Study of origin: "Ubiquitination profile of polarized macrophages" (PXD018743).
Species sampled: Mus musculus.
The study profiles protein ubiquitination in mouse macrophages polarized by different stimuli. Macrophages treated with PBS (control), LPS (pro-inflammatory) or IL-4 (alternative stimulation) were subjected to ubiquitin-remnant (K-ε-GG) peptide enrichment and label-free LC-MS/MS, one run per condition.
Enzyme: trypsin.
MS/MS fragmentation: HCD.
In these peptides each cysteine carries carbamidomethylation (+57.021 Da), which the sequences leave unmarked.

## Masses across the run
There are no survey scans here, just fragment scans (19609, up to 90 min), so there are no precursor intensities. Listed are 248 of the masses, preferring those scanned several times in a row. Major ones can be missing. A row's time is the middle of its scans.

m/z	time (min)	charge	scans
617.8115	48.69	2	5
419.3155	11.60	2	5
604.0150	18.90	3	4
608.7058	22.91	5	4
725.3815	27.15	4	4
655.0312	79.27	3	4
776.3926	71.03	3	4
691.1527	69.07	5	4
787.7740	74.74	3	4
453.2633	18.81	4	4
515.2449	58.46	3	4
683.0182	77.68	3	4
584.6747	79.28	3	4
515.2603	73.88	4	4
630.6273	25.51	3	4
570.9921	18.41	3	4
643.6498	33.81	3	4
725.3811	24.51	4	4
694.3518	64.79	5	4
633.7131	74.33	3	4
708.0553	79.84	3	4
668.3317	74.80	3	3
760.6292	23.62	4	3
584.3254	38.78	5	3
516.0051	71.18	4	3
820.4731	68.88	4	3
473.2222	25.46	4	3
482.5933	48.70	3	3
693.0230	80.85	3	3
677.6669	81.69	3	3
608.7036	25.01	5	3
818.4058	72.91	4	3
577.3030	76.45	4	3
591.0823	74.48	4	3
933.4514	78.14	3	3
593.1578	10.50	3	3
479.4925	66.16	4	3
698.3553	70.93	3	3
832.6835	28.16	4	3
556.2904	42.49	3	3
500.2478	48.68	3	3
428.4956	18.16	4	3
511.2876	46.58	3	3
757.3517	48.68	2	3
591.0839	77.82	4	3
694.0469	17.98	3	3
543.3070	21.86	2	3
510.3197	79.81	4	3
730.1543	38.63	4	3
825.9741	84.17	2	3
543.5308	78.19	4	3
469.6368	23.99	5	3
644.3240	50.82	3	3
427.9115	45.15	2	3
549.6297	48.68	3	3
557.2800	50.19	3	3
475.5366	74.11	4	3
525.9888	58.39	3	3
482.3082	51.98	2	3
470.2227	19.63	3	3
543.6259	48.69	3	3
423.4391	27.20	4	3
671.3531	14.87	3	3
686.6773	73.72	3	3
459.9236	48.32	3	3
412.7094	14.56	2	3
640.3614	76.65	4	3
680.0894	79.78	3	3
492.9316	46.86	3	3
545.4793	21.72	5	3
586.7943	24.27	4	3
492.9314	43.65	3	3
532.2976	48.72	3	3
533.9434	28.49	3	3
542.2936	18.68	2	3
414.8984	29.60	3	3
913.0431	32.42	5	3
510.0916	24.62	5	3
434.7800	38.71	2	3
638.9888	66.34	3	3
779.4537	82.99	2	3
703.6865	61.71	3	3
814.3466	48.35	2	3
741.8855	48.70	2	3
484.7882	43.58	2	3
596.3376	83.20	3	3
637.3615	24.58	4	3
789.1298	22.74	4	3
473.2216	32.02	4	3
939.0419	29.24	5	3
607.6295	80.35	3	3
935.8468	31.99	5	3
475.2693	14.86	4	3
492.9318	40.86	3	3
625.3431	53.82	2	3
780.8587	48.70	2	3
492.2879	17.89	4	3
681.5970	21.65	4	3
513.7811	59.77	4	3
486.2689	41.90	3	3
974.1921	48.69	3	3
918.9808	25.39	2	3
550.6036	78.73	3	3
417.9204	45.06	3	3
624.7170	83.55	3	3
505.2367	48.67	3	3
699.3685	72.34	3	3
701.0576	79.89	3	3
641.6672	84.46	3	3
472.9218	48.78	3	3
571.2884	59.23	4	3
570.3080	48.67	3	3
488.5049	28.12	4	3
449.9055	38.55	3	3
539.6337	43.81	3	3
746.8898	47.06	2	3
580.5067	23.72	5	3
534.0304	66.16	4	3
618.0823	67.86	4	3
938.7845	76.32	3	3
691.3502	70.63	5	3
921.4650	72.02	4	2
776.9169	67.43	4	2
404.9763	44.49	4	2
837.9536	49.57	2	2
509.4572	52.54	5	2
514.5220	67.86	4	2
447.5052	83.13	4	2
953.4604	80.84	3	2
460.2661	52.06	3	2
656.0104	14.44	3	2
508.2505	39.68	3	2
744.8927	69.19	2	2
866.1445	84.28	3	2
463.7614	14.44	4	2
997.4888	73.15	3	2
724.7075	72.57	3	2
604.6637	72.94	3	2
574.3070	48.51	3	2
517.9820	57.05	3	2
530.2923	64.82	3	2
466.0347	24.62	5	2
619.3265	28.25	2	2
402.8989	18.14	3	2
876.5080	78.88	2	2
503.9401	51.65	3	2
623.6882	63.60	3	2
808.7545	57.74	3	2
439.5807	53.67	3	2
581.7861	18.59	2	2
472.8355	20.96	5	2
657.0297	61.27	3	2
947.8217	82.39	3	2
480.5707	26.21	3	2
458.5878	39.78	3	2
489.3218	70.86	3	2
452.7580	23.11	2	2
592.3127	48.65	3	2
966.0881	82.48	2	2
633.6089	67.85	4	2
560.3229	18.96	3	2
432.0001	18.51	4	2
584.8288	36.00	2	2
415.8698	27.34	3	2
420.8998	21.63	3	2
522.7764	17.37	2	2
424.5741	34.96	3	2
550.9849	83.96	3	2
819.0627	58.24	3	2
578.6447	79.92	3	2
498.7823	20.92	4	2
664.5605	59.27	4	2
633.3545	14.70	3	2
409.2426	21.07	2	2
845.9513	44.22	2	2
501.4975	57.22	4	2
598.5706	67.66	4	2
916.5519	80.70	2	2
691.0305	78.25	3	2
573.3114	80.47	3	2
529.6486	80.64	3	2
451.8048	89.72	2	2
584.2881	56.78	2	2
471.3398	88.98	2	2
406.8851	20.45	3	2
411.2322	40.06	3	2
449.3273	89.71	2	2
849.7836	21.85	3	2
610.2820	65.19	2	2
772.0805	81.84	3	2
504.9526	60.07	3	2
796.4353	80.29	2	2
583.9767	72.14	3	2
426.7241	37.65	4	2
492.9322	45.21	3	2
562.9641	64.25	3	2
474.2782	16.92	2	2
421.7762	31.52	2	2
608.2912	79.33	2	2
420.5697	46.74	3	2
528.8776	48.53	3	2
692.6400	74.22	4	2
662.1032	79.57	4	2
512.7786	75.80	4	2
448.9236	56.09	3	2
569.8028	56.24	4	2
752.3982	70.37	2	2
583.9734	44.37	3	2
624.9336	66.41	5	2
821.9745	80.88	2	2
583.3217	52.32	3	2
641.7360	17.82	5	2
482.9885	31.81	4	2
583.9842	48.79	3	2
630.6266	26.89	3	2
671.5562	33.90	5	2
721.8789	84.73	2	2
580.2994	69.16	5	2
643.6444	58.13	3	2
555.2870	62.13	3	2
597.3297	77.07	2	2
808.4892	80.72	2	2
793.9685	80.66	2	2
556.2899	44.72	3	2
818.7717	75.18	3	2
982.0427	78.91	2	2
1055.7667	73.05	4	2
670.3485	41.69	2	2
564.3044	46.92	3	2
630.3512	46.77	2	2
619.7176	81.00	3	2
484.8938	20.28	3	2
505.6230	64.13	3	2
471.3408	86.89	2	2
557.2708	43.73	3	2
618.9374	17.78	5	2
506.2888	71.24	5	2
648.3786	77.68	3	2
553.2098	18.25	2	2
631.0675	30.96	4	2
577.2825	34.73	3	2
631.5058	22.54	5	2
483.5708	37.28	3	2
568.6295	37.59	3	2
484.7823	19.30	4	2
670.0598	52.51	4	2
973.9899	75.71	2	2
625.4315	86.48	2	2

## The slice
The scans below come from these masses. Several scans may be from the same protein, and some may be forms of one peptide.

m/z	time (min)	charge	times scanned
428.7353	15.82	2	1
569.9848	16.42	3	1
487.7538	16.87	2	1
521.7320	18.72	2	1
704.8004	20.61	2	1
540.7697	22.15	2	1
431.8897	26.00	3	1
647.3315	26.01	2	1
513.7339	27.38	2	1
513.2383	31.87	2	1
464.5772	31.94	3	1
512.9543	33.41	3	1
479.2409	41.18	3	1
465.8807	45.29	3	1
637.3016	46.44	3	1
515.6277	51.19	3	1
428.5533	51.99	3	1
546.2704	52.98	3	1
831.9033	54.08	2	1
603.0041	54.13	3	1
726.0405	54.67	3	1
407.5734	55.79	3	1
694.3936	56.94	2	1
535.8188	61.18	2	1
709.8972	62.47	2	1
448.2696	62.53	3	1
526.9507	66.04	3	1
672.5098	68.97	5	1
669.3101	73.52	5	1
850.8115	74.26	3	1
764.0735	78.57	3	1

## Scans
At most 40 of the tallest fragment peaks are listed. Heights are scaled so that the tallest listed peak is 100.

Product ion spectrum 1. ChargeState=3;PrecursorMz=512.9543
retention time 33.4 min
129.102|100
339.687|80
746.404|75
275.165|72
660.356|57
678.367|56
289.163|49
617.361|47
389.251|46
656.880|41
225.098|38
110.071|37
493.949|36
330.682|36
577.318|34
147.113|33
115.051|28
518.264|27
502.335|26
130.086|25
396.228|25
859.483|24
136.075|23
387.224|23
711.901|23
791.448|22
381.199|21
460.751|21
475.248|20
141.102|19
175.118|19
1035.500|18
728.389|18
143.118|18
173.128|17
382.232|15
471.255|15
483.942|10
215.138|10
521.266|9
Peptide matches: {"SHRPVTLEDLK[GG]K": "confident"}
Annotation:
* 110.071 = H immonium
* 129.102 = y1-H2O
* 130.086 = y1-NH3
* 147.113 = y1
* 215.138 = int TL
* 225.098 = b2
* 289.163 = b5²⁺
* 330.682 = b6-H2O²⁺
* 339.687 = b6²⁺
* 381.199 = b3
* 387.224 = b7-H2O²⁺
* 389.251 = y2
* 396.228 = b7²⁺
* 460.751 = b8²⁺
* 471.255 = int DLK[GG]
* 483.942 = y11³⁺
* 502.335 = y3
* 518.264 = b9²⁺
* 577.318 = b5
* 617.361 = y4
* 656.880 = y10²⁺
* 660.356 = b6-H2O
* 678.367 = b6
* 728.389 = y5-H2O
* 746.404 = y5
* 791.448 = b7
* 859.483 = y6

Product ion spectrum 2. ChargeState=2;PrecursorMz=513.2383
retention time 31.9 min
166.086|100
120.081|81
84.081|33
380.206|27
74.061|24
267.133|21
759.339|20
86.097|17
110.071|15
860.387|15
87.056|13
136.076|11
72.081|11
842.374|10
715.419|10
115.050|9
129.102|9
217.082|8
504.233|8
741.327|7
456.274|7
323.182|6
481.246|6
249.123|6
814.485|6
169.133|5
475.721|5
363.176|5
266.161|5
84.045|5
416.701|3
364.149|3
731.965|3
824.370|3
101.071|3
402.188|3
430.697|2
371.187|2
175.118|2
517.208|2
Peptide matches: {"K[GG]HTYDTF": "fairly confident"}
Annotation:
* 74.061 = T immonium
* 110.071 = H immonium
* 120.081 = F immonium
* 136.076 = Y immonium
* 166.086 = y1
* 217.082 = int DT
* 249.123 = y2-H2O
* 267.133 = y2
* 363.176 = b2-NH3
* 364.149 = y3-H2O
* 380.206 = b2
* 430.697 = b6²⁺
* 481.246 = b3
* 504.233 = precursor-H2O²⁺
* 741.327 = b5-H2O
* 759.339 = b5
* 842.374 = b6-H2O
* 860.387 = b6

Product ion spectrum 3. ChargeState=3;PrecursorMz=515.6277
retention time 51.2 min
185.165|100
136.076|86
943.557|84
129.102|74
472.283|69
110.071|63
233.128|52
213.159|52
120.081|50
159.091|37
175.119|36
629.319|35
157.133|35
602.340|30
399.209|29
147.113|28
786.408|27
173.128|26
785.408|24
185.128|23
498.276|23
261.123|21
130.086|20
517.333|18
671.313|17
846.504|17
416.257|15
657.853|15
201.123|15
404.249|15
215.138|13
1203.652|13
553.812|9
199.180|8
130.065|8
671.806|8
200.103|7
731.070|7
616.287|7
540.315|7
Peptide matches: {"VLEPYPSK[GG]LSGLK": "confident"}
Annotation:
* 129.102 = y1-H2O
* 130.086 = y1-NH3
* 136.076 = Y immonium
* 147.113 = y1
* 173.128 = int LS-CO
* 185.165 = a2
* 201.123 = int LS
* 213.159 = b2
* 233.128 = int PY-CO
* 261.123 = int PY
* 404.249 = y4
* 472.283 = y8²⁺
* 517.333 = y5
* 540.315 = int PSK[GG]L
* 553.812 = y9²⁺
* 602.340 = y10²⁺
* 657.853 = y11-H2O²⁺
* 786.408 = b7
* 846.504 = y7
* 943.557 = y8

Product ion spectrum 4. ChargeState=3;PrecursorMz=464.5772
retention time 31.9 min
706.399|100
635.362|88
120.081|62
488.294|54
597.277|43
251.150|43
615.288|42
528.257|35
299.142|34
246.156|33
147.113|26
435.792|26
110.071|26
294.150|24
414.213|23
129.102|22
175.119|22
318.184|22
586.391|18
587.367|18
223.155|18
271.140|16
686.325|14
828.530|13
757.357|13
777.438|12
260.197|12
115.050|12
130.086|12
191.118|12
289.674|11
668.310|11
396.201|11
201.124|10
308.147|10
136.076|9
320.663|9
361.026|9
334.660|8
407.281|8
Peptide matches: {"HLYNSAAFK[GG]AR": "confident"}
Annotation:
* 110.071 = H immonium
* 120.081 = F immonium
* 136.076 = Y immonium
* 175.119 = y1
* 223.155 = a2
* 246.156 = y2
* 251.150 = b2
* 299.142 = b5-H2O²⁺
* 308.147 = b5²⁺
* 318.184 = y4²⁺
* 334.660 = b6-H2O²⁺
* 396.201 = b3-H2O
* 414.213 = b3
* 488.294 = y3
* 528.257 = b4
* 597.277 = b5-H2O
* 615.288 = b5
* 635.362 = y4
* 668.310 = b6-H2O
* 686.325 = b6
* 706.399 = y5
* 757.357 = b7
* 777.438 = y6

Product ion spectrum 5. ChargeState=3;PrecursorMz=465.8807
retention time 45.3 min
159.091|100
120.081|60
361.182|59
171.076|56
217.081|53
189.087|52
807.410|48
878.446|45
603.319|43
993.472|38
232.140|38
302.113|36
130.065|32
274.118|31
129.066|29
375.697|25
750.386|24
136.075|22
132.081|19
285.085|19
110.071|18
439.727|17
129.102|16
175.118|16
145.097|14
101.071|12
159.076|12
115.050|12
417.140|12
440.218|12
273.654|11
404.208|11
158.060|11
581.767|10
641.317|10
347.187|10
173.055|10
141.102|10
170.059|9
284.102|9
Peptide matches: {"TDWDAGFK[GG]EGR": "confident"}
Annotation:
* 101.071 = int AG-CO
* 120.081 = F immonium
* 129.066 = int AG
* 159.091 = W immonium
* 175.118 = y1
* 189.087 = a2
* 217.081 = b2
* 232.140 = y2
* 274.118 = int DW-CO
* 302.113 = int DW
* 361.182 = y3
* 375.697 = y5²⁺
* 404.208 = y6²⁺
* 417.140 = int DWD
* 439.727 = y7²⁺
* 581.767 = y9-NH3²⁺
* 603.319 = y4
* 750.386 = y5
* 807.410 = y6
* 878.446 = y7
* 993.472 = y8

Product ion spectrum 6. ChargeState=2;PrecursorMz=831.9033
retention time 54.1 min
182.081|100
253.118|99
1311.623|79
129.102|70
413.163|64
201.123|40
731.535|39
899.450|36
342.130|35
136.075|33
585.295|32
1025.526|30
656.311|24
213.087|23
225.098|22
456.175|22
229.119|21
Peptide matches: {"DLNK[GG]SINPDEAVAY": "fairly confident"}
Annotation:
* 136.075 = Y immonium
* 182.081 = y1
* 201.123 = a2
* 213.087 = int PD
* 229.119 = b2
* 253.118 = y2
* 342.130 = int PDE
* 413.163 = int PDEA
* 456.175 = int NPDE
* 585.295 = b4
* 656.311 = b11²⁺
* 899.450 = b7
* 1311.623 = b11

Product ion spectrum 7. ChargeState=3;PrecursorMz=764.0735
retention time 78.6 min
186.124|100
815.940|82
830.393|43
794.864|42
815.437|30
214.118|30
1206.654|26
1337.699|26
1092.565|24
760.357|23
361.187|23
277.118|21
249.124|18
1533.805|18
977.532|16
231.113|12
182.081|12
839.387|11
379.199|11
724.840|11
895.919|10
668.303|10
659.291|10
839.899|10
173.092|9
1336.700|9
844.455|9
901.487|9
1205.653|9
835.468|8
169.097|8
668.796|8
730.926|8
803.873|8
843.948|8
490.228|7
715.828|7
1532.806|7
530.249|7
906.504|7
Peptide matches: {"NVFELGPPVMLDAATLK[GG]TMK as its M+1 isotope": "fairly confident"}
Annotation:
* 186.124 = a2
* 214.118 = b2
* 361.187 = b3
* 379.199 = y3
* 490.228 = b4
* 815.437 = y14²⁺
* 815.940 = y14²⁺ M+1
* 835.468 = y6
* 843.948 = y15²⁺
* 844.455 = y15²⁺ M+1
* 906.504 = y7
* 1092.565 = y9
* 1205.653 = y10
* 1206.654 = y10 M+1
* 1336.700 = y11
* 1337.699 = y11 M+1
* 1532.806 = y13
* 1533.805 = y13 M+1

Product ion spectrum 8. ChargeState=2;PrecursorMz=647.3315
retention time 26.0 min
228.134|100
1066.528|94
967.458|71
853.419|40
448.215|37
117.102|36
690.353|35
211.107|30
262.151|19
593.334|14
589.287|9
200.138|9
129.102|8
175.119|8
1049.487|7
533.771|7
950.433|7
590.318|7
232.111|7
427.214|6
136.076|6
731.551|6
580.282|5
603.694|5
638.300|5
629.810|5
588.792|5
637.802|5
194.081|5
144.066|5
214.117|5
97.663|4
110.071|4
Peptide matches: {"VQVNYK[GG]GESR": "confident"}
Annotation:
* 136.076 = Y immonium
* 175.119 = y1
* 200.138 = a2
* 211.107 = b2-NH3
* 214.117 = int VN
* 228.134 = b2
* 262.151 = y2
* 427.214 = y6²⁺
* 448.215 = y4
* 533.771 = y8²⁺
* 588.792 = y9-H2O²⁺
* 589.287 = y9-NH3²⁺
* 690.353 = y5
* 853.419 = y6
* 950.433 = y7-NH3
* 967.458 = y7
* 1066.528 = y8

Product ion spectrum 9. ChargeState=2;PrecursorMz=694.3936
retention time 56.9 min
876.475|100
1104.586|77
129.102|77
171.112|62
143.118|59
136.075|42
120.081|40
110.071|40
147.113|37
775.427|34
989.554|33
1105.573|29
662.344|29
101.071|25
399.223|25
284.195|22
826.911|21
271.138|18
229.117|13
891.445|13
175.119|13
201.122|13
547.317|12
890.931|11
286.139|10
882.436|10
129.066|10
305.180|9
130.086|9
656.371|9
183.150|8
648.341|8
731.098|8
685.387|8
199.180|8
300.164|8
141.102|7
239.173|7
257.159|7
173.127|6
Peptide matches: {"GLIDLTLDK[GG]SAK": "confident"}
Annotation:
* 129.102 = y1-H2O
* 130.086 = y1-NH3
* 143.118 = a2
* 147.113 = y1
* 171.112 = b2
* 201.122 = y2-NH3
* 229.117 = int ID
* 284.195 = b3
* 305.180 = y3
* 399.223 = b4
* 547.317 = y4
* 662.344 = y5
* 685.387 = precursor-H2O²⁺
* 775.427 = y6
* 876.475 = y7
* 989.554 = y8
* 1104.586 = y9

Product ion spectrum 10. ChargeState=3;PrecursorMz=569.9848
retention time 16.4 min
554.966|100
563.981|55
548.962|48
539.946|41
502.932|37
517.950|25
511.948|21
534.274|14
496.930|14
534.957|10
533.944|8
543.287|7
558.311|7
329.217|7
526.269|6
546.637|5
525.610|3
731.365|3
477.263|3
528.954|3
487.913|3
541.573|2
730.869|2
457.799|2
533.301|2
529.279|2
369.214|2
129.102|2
Peptide matches: no confident match

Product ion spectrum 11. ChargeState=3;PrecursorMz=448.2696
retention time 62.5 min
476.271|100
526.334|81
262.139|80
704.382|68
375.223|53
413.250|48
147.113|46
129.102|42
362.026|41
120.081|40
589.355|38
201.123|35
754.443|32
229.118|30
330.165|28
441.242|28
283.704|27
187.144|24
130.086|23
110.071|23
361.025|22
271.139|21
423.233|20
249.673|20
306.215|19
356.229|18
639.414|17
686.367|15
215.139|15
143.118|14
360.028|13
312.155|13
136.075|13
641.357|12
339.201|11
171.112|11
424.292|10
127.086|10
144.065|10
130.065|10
Peptide matches: {"LK[GG]GLIDLTLDK": "confident"}
Annotation:
* 129.102 = y1-H2O
* 130.086 = y1-NH3
* 143.118 = int GL-CO
* 147.113 = y1
* 171.112 = int GL
* 187.144 = int LT-CO
* 201.123 = int ID-CO
* 215.139 = int LT
* 229.118 = int ID
* 262.139 = y2
* 312.155 = int DLT-H2O
* 330.165 = int DLT
* 339.201 = b2-NH3
* 356.229 = b2
* 375.223 = y3
* 413.250 = b3
* 476.271 = y4
* 526.334 = b4
* 589.355 = y5
* 639.414 = b5
* 686.367 = y6-H2O
* 704.382 = y6
* 754.443 = b6

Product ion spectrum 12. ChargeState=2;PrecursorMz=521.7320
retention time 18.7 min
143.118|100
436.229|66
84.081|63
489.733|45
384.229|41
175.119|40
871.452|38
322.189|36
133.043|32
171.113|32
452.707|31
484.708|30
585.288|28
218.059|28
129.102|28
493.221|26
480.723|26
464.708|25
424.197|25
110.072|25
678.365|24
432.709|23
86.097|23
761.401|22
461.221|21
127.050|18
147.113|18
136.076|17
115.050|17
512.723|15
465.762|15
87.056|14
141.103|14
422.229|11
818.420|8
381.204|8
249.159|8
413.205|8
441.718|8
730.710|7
Peptide matches: {"CGM[Oxidation]K[GG]NFR": "confident"}
Annotation:
* 87.056 = N immonium
* 133.043 = a1
* 175.119 = y1
* 218.059 = b2
* 322.189 = y2
* 381.204 = y5-CH4SO²⁺
* 413.205 = y5²⁺
* 436.229 = y3
* 441.718 = y6²⁺
* 489.733 = precursor-CH4SO²⁺
* 512.723 = precursor-H2O²⁺
* 678.365 = y4
* 761.401 = y5-CH4SO

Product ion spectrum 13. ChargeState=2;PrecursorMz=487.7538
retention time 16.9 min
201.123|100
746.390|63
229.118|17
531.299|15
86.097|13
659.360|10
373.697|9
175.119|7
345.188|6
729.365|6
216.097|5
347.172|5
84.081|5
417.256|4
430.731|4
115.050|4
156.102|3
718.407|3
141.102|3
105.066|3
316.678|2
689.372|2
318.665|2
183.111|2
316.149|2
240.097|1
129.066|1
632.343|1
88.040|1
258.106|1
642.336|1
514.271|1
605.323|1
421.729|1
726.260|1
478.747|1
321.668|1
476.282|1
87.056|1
Peptide matches: {"DISQNK[GG]R": "confident"}
Annotation:
* 86.097 = L/I immonium
* 87.056 = N immonium
* 88.040 = a1
* 175.119 = y1
* 201.123 = a2
* 216.097 = int SQ
* 229.118 = b2
* 316.149 = b3
* 321.668 = y4-NH3²⁺
* 373.697 = y5²⁺
* 417.256 = y2
* 421.729 = y6-NH3²⁺
* 478.747 = precursor-H2O²⁺
* 514.271 = y3-NH3
* 531.299 = y3
* 642.336 = y4-NH3
* 659.360 = y4
* 729.365 = y5-NH3
* 746.390 = y5

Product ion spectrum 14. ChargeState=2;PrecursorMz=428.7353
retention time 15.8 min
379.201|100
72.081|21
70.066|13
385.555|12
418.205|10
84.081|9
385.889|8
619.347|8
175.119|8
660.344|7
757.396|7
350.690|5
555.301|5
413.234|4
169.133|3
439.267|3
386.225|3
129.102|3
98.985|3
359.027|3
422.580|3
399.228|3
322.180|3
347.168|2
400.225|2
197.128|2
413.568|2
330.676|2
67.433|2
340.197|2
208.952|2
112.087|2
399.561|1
Peptide matches: {"VPK[GG]AGDR": "confident"}
Annotation:
* 70.066 = P immonium
* 72.081 = V immonium
* 112.087 = R-NH3 immonium
* 169.133 = a2
* 175.119 = y1
* 197.128 = b2
* 330.676 = y5²⁺
* 340.197 = int PK[GG]
* 347.168 = y3
* 379.201 = y6²⁺
* 418.205 = y4
* 439.267 = b3
* 660.344 = y5
* 757.396 = y6

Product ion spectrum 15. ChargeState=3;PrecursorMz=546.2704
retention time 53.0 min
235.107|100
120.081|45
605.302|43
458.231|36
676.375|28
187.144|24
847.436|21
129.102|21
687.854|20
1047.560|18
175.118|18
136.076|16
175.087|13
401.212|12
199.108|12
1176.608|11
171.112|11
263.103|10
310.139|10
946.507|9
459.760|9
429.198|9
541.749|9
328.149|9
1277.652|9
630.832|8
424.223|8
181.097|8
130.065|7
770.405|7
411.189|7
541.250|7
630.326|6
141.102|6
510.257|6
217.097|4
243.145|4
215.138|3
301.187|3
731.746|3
Peptide matches: {"DFPTETVK[GG]FGPER": "confident"}
Annotation:
* 120.081 = F immonium
* 171.112 = int PT-CO
* 175.118 = y1
* 181.097 = int PT-H2O
* 199.108 = int PT
* 235.107 = a2
* 263.103 = b2
* 310.139 = int PTE-H2O
* 328.149 = int PTE
* 401.212 = y3
* 424.223 = y6²⁺
* 429.198 = int PTET
* 458.231 = y4
* 605.302 = y5
* 630.326 = y10-H2O²⁺
* 630.832 = y10-H2O²⁺ M+1
* 687.854 = y11²⁺
* 770.405 = int PTETVK[GG]
* 847.436 = y6
* 946.507 = y7
* 1047.560 = y8
* 1176.608 = y9
* 1277.652 = y10

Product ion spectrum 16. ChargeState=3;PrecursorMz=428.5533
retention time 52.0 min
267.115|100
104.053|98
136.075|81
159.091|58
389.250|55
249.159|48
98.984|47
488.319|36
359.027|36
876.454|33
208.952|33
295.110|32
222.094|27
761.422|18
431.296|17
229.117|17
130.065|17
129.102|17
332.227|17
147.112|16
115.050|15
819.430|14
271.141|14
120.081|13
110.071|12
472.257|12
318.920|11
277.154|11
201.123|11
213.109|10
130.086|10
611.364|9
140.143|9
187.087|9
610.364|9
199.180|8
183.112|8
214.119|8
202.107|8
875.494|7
Peptide matches: {"MYIDSWVK[GG]K": "confident"}
Annotation:
* 104.053 = M immonium
* 129.102 = y1-H2O
* 130.086 = y1-NH3
* 136.075 = Y immonium
* 147.112 = y1
* 159.091 = W immonium
* 201.123 = int ID-CO
* 229.117 = int ID
* 249.159 = int YI-CO
* 267.115 = a2
* 277.154 = int YI
* 295.110 = b2
* 389.250 = y2
* 488.319 = y3
* 761.422 = y5
* 876.454 = y6

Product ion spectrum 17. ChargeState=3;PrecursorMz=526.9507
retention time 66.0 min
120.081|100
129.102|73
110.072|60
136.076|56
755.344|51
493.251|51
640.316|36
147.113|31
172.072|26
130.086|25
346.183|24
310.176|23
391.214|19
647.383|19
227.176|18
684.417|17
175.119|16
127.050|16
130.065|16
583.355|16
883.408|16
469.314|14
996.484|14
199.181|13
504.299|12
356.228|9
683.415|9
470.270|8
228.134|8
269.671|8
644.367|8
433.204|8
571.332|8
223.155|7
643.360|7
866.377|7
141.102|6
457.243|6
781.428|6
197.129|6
Peptide matches: {"VQK[GG]LLQDFFNGR": "confident"}
Annotation:
* 120.081 = F immonium
* 172.072 = int NG
* 175.119 = y1
* 199.181 = int LL-CO
* 227.176 = int LL
* 228.134 = b2
* 346.183 = y3
* 356.228 = int K[GG]L
* 433.204 = y7-H2O²⁺
* 469.314 = int K[GG]LL
* 470.270 = b3
* 493.251 = y4
* 583.355 = b4
* 640.316 = y5
* 755.344 = y6
* 866.377 = y7-NH3
* 883.408 = y7
* 996.484 = y8

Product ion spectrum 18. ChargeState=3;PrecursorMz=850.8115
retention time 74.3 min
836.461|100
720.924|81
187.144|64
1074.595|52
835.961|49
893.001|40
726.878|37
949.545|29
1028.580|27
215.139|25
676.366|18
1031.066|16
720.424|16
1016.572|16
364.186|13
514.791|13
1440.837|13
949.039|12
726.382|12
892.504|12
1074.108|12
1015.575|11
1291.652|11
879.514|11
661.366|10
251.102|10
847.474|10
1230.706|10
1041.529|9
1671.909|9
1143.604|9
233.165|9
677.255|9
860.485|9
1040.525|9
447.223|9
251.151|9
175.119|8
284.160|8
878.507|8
Peptide matches: no confident match

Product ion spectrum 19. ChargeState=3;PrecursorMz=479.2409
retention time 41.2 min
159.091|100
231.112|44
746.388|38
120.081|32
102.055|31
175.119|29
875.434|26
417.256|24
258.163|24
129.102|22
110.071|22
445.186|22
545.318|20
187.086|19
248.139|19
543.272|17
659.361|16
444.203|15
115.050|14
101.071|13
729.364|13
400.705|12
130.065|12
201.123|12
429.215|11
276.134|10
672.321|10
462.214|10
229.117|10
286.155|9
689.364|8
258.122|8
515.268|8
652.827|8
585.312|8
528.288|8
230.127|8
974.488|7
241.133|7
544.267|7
Peptide matches: {"QFWVESNQK[GG]R": "confident"}
Annotation:
* 101.071 = a1
* 102.055 = E immonium
* 120.081 = F immonium
* 159.091 = W immonium
* 175.119 = y1
* 201.123 = int VE-CO
* 229.117 = int VE
* 248.139 = a2
* 258.122 = b2-H2O
* 276.134 = b2
* 286.155 = int WV
* 417.256 = y2
* 429.215 = y6-H2O²⁺
* 444.203 = b3-H2O
* 445.186 = b3-NH3
* 462.214 = b3
* 528.288 = y3-NH3
* 543.272 = b4-H2O
* 545.318 = y3
* 659.361 = y4
* 672.321 = b5-H2O
* 729.364 = y5-NH3
* 746.388 = y5
* 875.434 = y6
* 974.488 = y7

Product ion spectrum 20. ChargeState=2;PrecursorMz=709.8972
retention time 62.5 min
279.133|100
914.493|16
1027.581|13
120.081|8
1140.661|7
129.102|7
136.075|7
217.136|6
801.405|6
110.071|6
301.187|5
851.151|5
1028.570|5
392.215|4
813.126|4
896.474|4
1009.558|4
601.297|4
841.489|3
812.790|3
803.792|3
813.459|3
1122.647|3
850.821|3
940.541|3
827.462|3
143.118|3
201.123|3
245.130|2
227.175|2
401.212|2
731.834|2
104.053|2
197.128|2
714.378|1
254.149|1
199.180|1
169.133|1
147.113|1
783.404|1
Peptide matches: {"VTK[GG]GTEAIIIPY": "leaning"}
Annotation:
* 136.075 = Y immonium
* 199.180 = int II-CO
* 201.123 = b2
* 227.175 = int II
* 279.133 = y2
* 392.215 = y3
* 401.212 = b7²⁺
* 783.404 = b7-H2O
* 801.405 = b7
* 896.474 = b8-H2O
* 914.493 = b8
* 1009.558 = b9-H2O
* 1027.581 = b9
* 1122.647 = b10-H2O
* 1140.661 = b10

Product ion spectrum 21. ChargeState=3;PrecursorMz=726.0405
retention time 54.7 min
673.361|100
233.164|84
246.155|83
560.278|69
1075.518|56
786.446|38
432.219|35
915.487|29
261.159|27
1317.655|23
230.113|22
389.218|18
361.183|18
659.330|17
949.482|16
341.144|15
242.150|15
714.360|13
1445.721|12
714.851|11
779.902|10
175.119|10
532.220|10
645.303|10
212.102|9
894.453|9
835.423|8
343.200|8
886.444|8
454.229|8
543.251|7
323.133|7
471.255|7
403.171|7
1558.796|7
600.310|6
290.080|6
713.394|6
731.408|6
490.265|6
Peptide matches: {"FLQTQLQK[GG]CEILQADAR": "confident"}
Annotation:
* 175.119 = y1
* 212.102 = int QT-H2O
* 230.113 = int QT
* 233.164 = a2
* 242.150 = int LQ
* 246.155 = y2
* 261.159 = b2
* 290.080 = int CE
* 343.200 = int LQT
* 361.183 = y3
* 389.218 = b3
* 432.219 = y4
* 471.255 = int LQTQ
* 490.265 = b4
* 532.220 = int K[GG]CE
* 543.251 = y5-NH3
* 560.278 = y5
* 600.310 = b5-H2O
* 645.303 = int K[GG]CEI
* 659.330 = y10²⁺
* 673.361 = y6
* 713.394 = b6-H2O
* 714.360 = y11-H2O²⁺
* 714.851 = y11-NH3²⁺
* 731.408 = b6
* 779.902 = y12²⁺
* 786.446 = y7
* 835.423 = y13-NH3²⁺
* 894.453 = y14²⁺
* 915.487 = y8
* 949.482 = y15-H2O²⁺
* 1075.518 = y9
* 1317.655 = y10
* 1445.721 = y11
* 1558.796 = y12

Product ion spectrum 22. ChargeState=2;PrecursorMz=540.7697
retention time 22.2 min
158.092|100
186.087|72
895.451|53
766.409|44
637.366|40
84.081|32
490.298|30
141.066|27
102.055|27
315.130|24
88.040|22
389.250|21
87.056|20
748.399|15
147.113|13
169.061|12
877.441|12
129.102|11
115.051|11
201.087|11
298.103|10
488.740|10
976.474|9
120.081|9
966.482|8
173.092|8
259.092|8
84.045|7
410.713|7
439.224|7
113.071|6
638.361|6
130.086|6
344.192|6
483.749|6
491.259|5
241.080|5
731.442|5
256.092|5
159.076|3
Peptide matches: {"NAEEFTK[GG]K": "confident"}
Annotation:
* 84.045 = E-H2O immonium
* 84.081 = K-NH3 immonium
* 87.056 = a1
* 102.055 = E immonium
* 120.081 = F immonium
* 129.102 = y1-H2O
* 130.086 = y1-NH3
* 147.113 = y1
* 158.092 = a2
* 169.061 = b2-NH3
* 173.092 = int AE-CO
* 186.087 = b2
* 201.087 = int AE
* 241.080 = int EE-H2O
* 259.092 = int EE
* 298.103 = b3-NH3
* 315.130 = b3
* 344.192 = int TK[GG]
* 389.250 = y2
* 439.224 = y6-H2O²⁺
* 483.749 = y7²⁺
* 490.298 = y3
* 491.259 = int FTK[GG]
* 637.366 = y4
* 748.399 = y5-H2O
* 766.409 = y5
* 877.441 = y6-H2O
* 895.451 = y6
* 966.482 = y7

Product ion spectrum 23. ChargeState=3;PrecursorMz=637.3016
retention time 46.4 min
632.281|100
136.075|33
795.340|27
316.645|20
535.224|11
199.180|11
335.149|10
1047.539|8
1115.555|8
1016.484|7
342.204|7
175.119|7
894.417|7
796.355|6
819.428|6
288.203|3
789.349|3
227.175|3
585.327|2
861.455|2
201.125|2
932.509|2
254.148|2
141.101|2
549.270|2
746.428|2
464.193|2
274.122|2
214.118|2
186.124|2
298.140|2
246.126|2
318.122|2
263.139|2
Peptide matches: {"GTICK[GG]DLNVYPAECR": "confident"}
Annotation:
* 136.075 = Y immonium
* 175.119 = y1
* 186.124 = int NV-CO
* 214.118 = int NV
* 246.126 = int IC-CO
* 254.148 = b3-H2O
* 263.139 = int VY
* 274.122 = int IC
* 298.140 = int PAE
* 316.645 = y5²⁺
* 318.122 = y2-NH3
* 335.149 = y2
* 464.193 = y3
* 535.224 = y4
* 549.270 = b9-H2O²⁺
* 632.281 = y5
* 789.349 = b6
* 795.340 = y6
* 894.417 = y7
* 1016.484 = b8
* 1115.555 = b9

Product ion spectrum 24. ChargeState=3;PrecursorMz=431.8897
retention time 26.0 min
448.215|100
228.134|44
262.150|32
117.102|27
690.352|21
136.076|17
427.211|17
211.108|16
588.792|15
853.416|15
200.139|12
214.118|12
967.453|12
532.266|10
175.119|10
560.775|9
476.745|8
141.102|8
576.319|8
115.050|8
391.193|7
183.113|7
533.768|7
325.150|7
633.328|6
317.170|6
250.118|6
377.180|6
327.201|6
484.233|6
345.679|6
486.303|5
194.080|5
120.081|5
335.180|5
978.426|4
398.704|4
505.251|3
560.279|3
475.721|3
Same neutral mass as scan 8, in a different charge state and at about the same time. Recurring here: that scan's y1, y2, y4, y5, y6, y6²⁺, y7 and y8²⁺.
Peptide matches: {"VQVNYK[GG]GESR": "confident"}
Annotation:
* 136.076 = Y immonium
* 175.119 = y1
* 200.139 = a2
* 211.108 = b2-NH3
* 214.118 = int VN
* 228.134 = b2
* 262.150 = y2
* 327.201 = b3
* 345.679 = y5²⁺
* 377.180 = int VNY
* 391.193 = y3
* 427.211 = y6²⁺
* 448.215 = y4
* 475.721 = y7-NH3²⁺
* 484.233 = y7²⁺
* 533.768 = y8²⁺
* 560.279 = b9²⁺
* 588.792 = y9-H2O²⁺
* 690.352 = y5
* 853.416 = y6
* 967.453 = y7

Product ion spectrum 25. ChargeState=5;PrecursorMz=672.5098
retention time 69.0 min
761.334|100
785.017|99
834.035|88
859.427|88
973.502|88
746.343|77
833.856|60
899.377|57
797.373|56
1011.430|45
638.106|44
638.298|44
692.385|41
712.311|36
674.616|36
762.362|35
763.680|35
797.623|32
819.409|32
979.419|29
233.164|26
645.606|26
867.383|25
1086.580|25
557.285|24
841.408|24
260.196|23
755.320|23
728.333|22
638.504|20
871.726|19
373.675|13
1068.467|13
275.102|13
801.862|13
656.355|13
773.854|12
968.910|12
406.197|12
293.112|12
Peptide matches: {"DGPGKYQLFAFISHMGTSTM[Oxidation]CGHYVCHIK": "fairly confident"}
Annotation:
* 260.196 = y2
* 373.675 = b7²⁺
* 557.285 = y4
* 645.606 = y16³⁺
* 656.355 = y5
* 674.616 = y17³⁺
* 712.311 = y18³⁺
* 728.333 = b7-H2O
* 746.343 = b7
* 761.334 = y19³⁺
* 785.017 = y20³⁺
* 801.862 = y14-CH4SO²⁺
* 819.409 = y6
* 833.856 = y14²⁺
* 834.035 = y21³⁺
* 841.408 = b8-H2O
* 859.427 = b8
* 867.383 = y15-CH4SO²⁺
* 871.726 = y22³⁺
* 899.377 = y15²⁺
* 979.419 = y17-CH4SO²⁺
* 1011.430 = y17²⁺

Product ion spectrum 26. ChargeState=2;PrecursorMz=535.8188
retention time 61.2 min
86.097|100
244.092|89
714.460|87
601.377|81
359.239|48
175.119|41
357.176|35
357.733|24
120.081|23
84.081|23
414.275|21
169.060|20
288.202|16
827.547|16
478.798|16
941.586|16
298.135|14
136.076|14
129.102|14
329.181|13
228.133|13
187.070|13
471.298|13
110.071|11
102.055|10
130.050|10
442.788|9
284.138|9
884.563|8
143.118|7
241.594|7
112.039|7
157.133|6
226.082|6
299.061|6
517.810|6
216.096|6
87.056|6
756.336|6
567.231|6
Peptide matches: {"[Acetyl]-SGGLLK[GG]ALR": "confident"}
Annotation:
* 86.097 = L/I immonium
* 102.055 = a1
* 130.050 = b1
* 169.060 = b2-H2O
* 175.119 = y1
* 187.070 = b2
* 216.096 = a3
* 226.082 = b3-H2O
* 228.133 = int GGL
* 244.092 = b3
* 288.202 = y2
* 329.181 = a4
* 357.176 = b4
* 357.733 = y5²⁺
* 359.239 = y3
* 414.275 = y6²⁺
* 442.788 = y7²⁺
* 471.298 = y8²⁺
* 601.377 = y4
* 714.460 = y5
* 827.547 = y6
* 884.563 = y7
* 941.586 = y8

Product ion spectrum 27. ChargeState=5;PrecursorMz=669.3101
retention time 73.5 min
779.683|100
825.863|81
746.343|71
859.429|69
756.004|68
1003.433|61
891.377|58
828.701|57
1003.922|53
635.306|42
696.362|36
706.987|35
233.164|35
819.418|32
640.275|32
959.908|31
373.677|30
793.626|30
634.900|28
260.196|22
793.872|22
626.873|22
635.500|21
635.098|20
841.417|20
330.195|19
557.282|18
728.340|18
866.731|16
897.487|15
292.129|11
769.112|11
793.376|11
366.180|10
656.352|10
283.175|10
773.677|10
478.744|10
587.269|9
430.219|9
Relative to scan 25, this peptide measures about 16.00 Da lighter. Shared peaks include scan 25's b7, b7²⁺, b8, y2, y4, y5 and y6. Shifted by that mass, divided by the ion's charge: scan 25's y14²⁺ to 825.863, y15²⁺ to 891.377, y16³⁺ to 640.275, y17²⁺ to 1003.433, y18³⁺ to 706.987.
Peptide matches: {"DGPGKYQLFAFISHMGTSTMCGHYVCHIK": "confident"}
Annotation:
* 260.196 = y2
* 283.175 = int PGK
* 292.129 = int YQ
* 366.180 = int FAF
* 373.677 = b7²⁺
* 430.219 = b8²⁺
* 478.744 = y7²⁺
* 557.282 = y4
* 587.269 = y9²⁺
* 634.900 = y27⁵⁺
* 635.098 = y27⁵⁺ M+1
* 640.275 = y16³⁺
* 656.352 = y5
* 706.987 = y18³⁺
* 728.340 = b7-H2O
* 746.343 = b7
* 756.004 = y19³⁺
* 779.683 = y20³⁺
* 819.418 = y6
* 825.863 = y14²⁺
* 828.701 = y21³⁺
* 841.417 = b8-H2O
* 859.429 = b8
* 891.377 = y15²⁺
* 959.908 = y16²⁺
* 1003.433 = y17²⁺

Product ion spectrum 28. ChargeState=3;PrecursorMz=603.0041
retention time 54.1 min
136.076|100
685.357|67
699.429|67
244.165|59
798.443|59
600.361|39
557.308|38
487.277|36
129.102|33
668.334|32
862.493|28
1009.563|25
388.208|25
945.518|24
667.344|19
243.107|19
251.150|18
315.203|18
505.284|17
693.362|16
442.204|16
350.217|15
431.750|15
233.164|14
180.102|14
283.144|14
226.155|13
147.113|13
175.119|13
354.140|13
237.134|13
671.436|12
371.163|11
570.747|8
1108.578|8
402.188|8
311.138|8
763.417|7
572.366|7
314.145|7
Peptide matches: {"LHHVLVYFIQNQAPK": "confident"}
Annotation:
* 129.102 = y1-H2O
* 136.076 = Y immonium
* 147.113 = y1
* 226.155 = y2-H2O
* 237.134 = int HV
* 243.107 = int QN
* 244.165 = y2
* 251.150 = b2
* 283.144 = int YF-CO
* 311.138 = int YF
* 314.145 = int NQA
* 315.203 = y3
* 350.217 = b6²⁺
* 388.208 = b3
* 431.750 = b7²⁺
* 442.204 = int QNQA
* 487.277 = b4
* 505.284 = b8²⁺
* 557.308 = y5
* 572.366 = a5
* 600.361 = b5
* 668.334 = y6-NH3
* 671.436 = a6
* 685.357 = y6
* 699.429 = b6
* 798.443 = y7
* 862.493 = b7
* 945.518 = y8
* 1009.563 = b8
* 1108.578 = y9

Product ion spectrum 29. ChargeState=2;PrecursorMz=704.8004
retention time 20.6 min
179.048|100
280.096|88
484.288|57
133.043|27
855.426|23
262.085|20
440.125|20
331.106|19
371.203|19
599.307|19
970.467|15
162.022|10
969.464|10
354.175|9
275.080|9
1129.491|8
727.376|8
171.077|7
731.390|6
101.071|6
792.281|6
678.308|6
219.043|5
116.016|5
Peptide matches: {"K[GG]QIDQQNCTC": "confident"}
Annotation:
* 101.071 = Q immonium
* 133.043 = C(cam) immonium
* 179.048 = y1
* 262.085 = y2-H2O
* 275.080 = int NC
* 280.096 = y2
* 354.175 = b2-NH3
* 371.203 = b2
* 440.125 = y3
* 484.288 = b3
* 599.307 = b4
* 727.376 = b5
* 792.281 = y6-H2O
* 855.426 = b6
* 969.464 = b7
* 1129.491 = b8

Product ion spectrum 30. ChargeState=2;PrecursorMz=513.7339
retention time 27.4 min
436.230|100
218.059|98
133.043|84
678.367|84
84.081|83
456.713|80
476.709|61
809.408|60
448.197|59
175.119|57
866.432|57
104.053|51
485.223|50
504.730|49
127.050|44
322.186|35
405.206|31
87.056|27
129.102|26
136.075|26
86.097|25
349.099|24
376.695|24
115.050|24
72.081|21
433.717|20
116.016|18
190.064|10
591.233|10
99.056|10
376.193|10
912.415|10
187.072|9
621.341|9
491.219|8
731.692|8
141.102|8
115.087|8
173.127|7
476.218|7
Relative to scan 12, the neutral mass is about 16.00 Da lighter. The peaks in common include scan 12's b2, y1, y2, y3 and y4. Moved by the same mass, divided by the ion's charge: scan 12's y5²⁺ to 405.206, y6²⁺ to 433.717.
Peptide matches: {"CGMK[GG]NFR": "confident"}
Annotation:
* 87.056 = N immonium
* 104.053 = M immonium
* 133.043 = a1
* 175.119 = y1
* 190.064 = a2
* 218.059 = b2
* 322.186 = y2
* 349.099 = b3
* 405.206 = y5²⁺
* 433.717 = y6²⁺
* 436.230 = y3
* 504.730 = precursor-H2O²⁺
* 591.233 = b4
* 678.367 = y4
* 809.408 = y5
* 866.432 = y6

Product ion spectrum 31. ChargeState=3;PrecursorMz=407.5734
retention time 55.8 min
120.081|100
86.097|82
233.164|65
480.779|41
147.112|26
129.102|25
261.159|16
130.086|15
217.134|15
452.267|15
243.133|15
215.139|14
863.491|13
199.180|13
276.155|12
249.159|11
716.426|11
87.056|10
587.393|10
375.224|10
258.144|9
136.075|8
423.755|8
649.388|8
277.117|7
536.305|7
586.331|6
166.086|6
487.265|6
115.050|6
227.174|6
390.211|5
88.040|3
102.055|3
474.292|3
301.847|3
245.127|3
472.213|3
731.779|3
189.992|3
Peptide matches: {"FLPFK[GG]VVEK": "confident"}
Annotation:
* 86.097 = L/I immonium
* 102.055 = E immonium
* 120.081 = F immonium
* 129.102 = y1-H2O
* 130.086 = y1-NH3
* 147.112 = y1
* 217.134 = int PF-CO
* 233.164 = a2
* 245.127 = int PF
* 258.144 = y2-H2O
* 261.159 = b2
* 276.155 = y2
* 375.224 = y3
* 390.211 = int FK[GG]
* 474.292 = y4
* 480.779 = y7²⁺
* 487.265 = b4-H2O
* 586.331 = int PFK[GG]V
* 716.426 = y5
* 863.491 = y6

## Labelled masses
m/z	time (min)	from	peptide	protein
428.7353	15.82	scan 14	VPK[GG]AGDR	Usp5
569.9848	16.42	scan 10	no label	-
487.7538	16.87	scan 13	DISQNK[GG]R	Hspa1a (or a close relative)
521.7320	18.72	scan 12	CGM[Oxidation]K[GG]NFR	Ube2l3
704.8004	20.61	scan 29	K[GG]QIDQQNCTC	Keap1
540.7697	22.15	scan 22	NAEEFTK[GG]K	Ube2l3
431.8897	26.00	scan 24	VQVNYK[GG]GESR	Hspa1a (or a close relative)
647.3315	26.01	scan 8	VQVNYK[GG]GESR	Hspa1a (or a close relative)
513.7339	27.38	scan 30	CGMK[GG]NFR	Ube2l3
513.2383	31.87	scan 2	K[GG]HTYDTF	Ifrd1
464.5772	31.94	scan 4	HLYNSAAFK[GG]AR	Ifrd1
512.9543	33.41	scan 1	SHRPVTLEDLK[GG]K	Cyp4v2
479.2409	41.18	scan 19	QFWVESNQK[GG]R	Cyp4v2
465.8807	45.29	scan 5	TDWDAGFK[GG]EGR	Ncbp2
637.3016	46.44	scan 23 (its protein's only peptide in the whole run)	GTICK[GG]DLNVYPAECR	Polr1b (rests on one peptide)
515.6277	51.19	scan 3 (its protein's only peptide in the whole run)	VLEPYPSK[GG]LSGLK	Lars1 (rests on one peptide)
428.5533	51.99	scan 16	MYIDSWVK[GG]K	Ifrd1
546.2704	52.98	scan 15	DFPTETVK[GG]FGPER	Ifrd1
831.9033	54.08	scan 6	DLNK[GG]SINPDEAVAY	Hspa1a (or a close relative)
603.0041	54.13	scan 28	LHHVLVYFIQNQAPK	Usp25
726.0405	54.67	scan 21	FLQTQLQK[GG]CEILQADAR	Keap1
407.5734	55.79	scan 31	FLPFK[GG]VVEK	Hspa5
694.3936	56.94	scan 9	GLIDLTLDK[GG]SAK	Ifrd1
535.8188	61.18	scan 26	[Acetyl]-SGGLLK[GG]ALR	Ncbp2
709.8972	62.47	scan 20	VTK[GG]GTEAIIIPY (uncertain)	Cyp4v2, if the peptide is right
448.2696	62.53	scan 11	LK[GG]GLIDLTLDK	Ifrd1
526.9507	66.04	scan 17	VQK[GG]LLQDFFNGR	Hspa1a (or a close relative)
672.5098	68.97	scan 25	DGPGKYQLFAFISHMGTSTM[Oxidation]CGHYVCHIK	Usp5
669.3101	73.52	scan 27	DGPGKYQLFAFISHMGTSTMCGHYVCHIK	Usp5
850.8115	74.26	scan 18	no label	-
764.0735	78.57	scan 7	NVFELGPPVMLDAATLK[GG]TMK as its M+1 isotope	Ifrd1

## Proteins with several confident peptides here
- Scans 1 and 19: 2 peptides of Cytochrome P450 4V2 (Cyp4v2, Q9DBW0). These scans cover residues 366-377 and 487-496 of its 525 residues. Scan 20 may belong here too.
- Scans 2, 4, 7, 9, 11, 15 and 16: 7 peptides of Interferon-related developmental regulator 1 (Ifrd1, P19182). These scans cover residues 82-95, 348-375, 395-414 and 421-431 of its 449 residues.
- Scans 5 and 26: 2 peptides of Nuclear cap-binding protein subunit 2 (Ncbp2, Q9CQ49). These scans cover residues 2-10 and 113-123 of its 156 residues.
- Scans 6, 8, 13, 17 and 24: 4 peptides of Heat shock 70 kDa protein 1A (Hspa1a, Q61696). These scans cover residues 103-112, 252-258 and 346-371 of its 641 residues. Each could also come from a close relative.
- Scans 12, 22 and 30: 2 peptides of Ubiquitin-conjugating enzyme E2 L3 (Ube2l3, P68037). These scans cover residues 17-23 and 139-146 of its 154 residues.
- Scans 14, 25 and 27: 2 peptides of Ubiquitin carboxyl-terminal hydrolase 5 (Usp5, P56399). These scans cover residues 18-24 and 796-824 of its 858 residues.
- Scans 21 and 29: 2 peptides of Kelch-like ECH-associated protein 1 (Keap1, Q9Z2X8). These scans cover residues 280-296 and 615-624 of its 624 residues.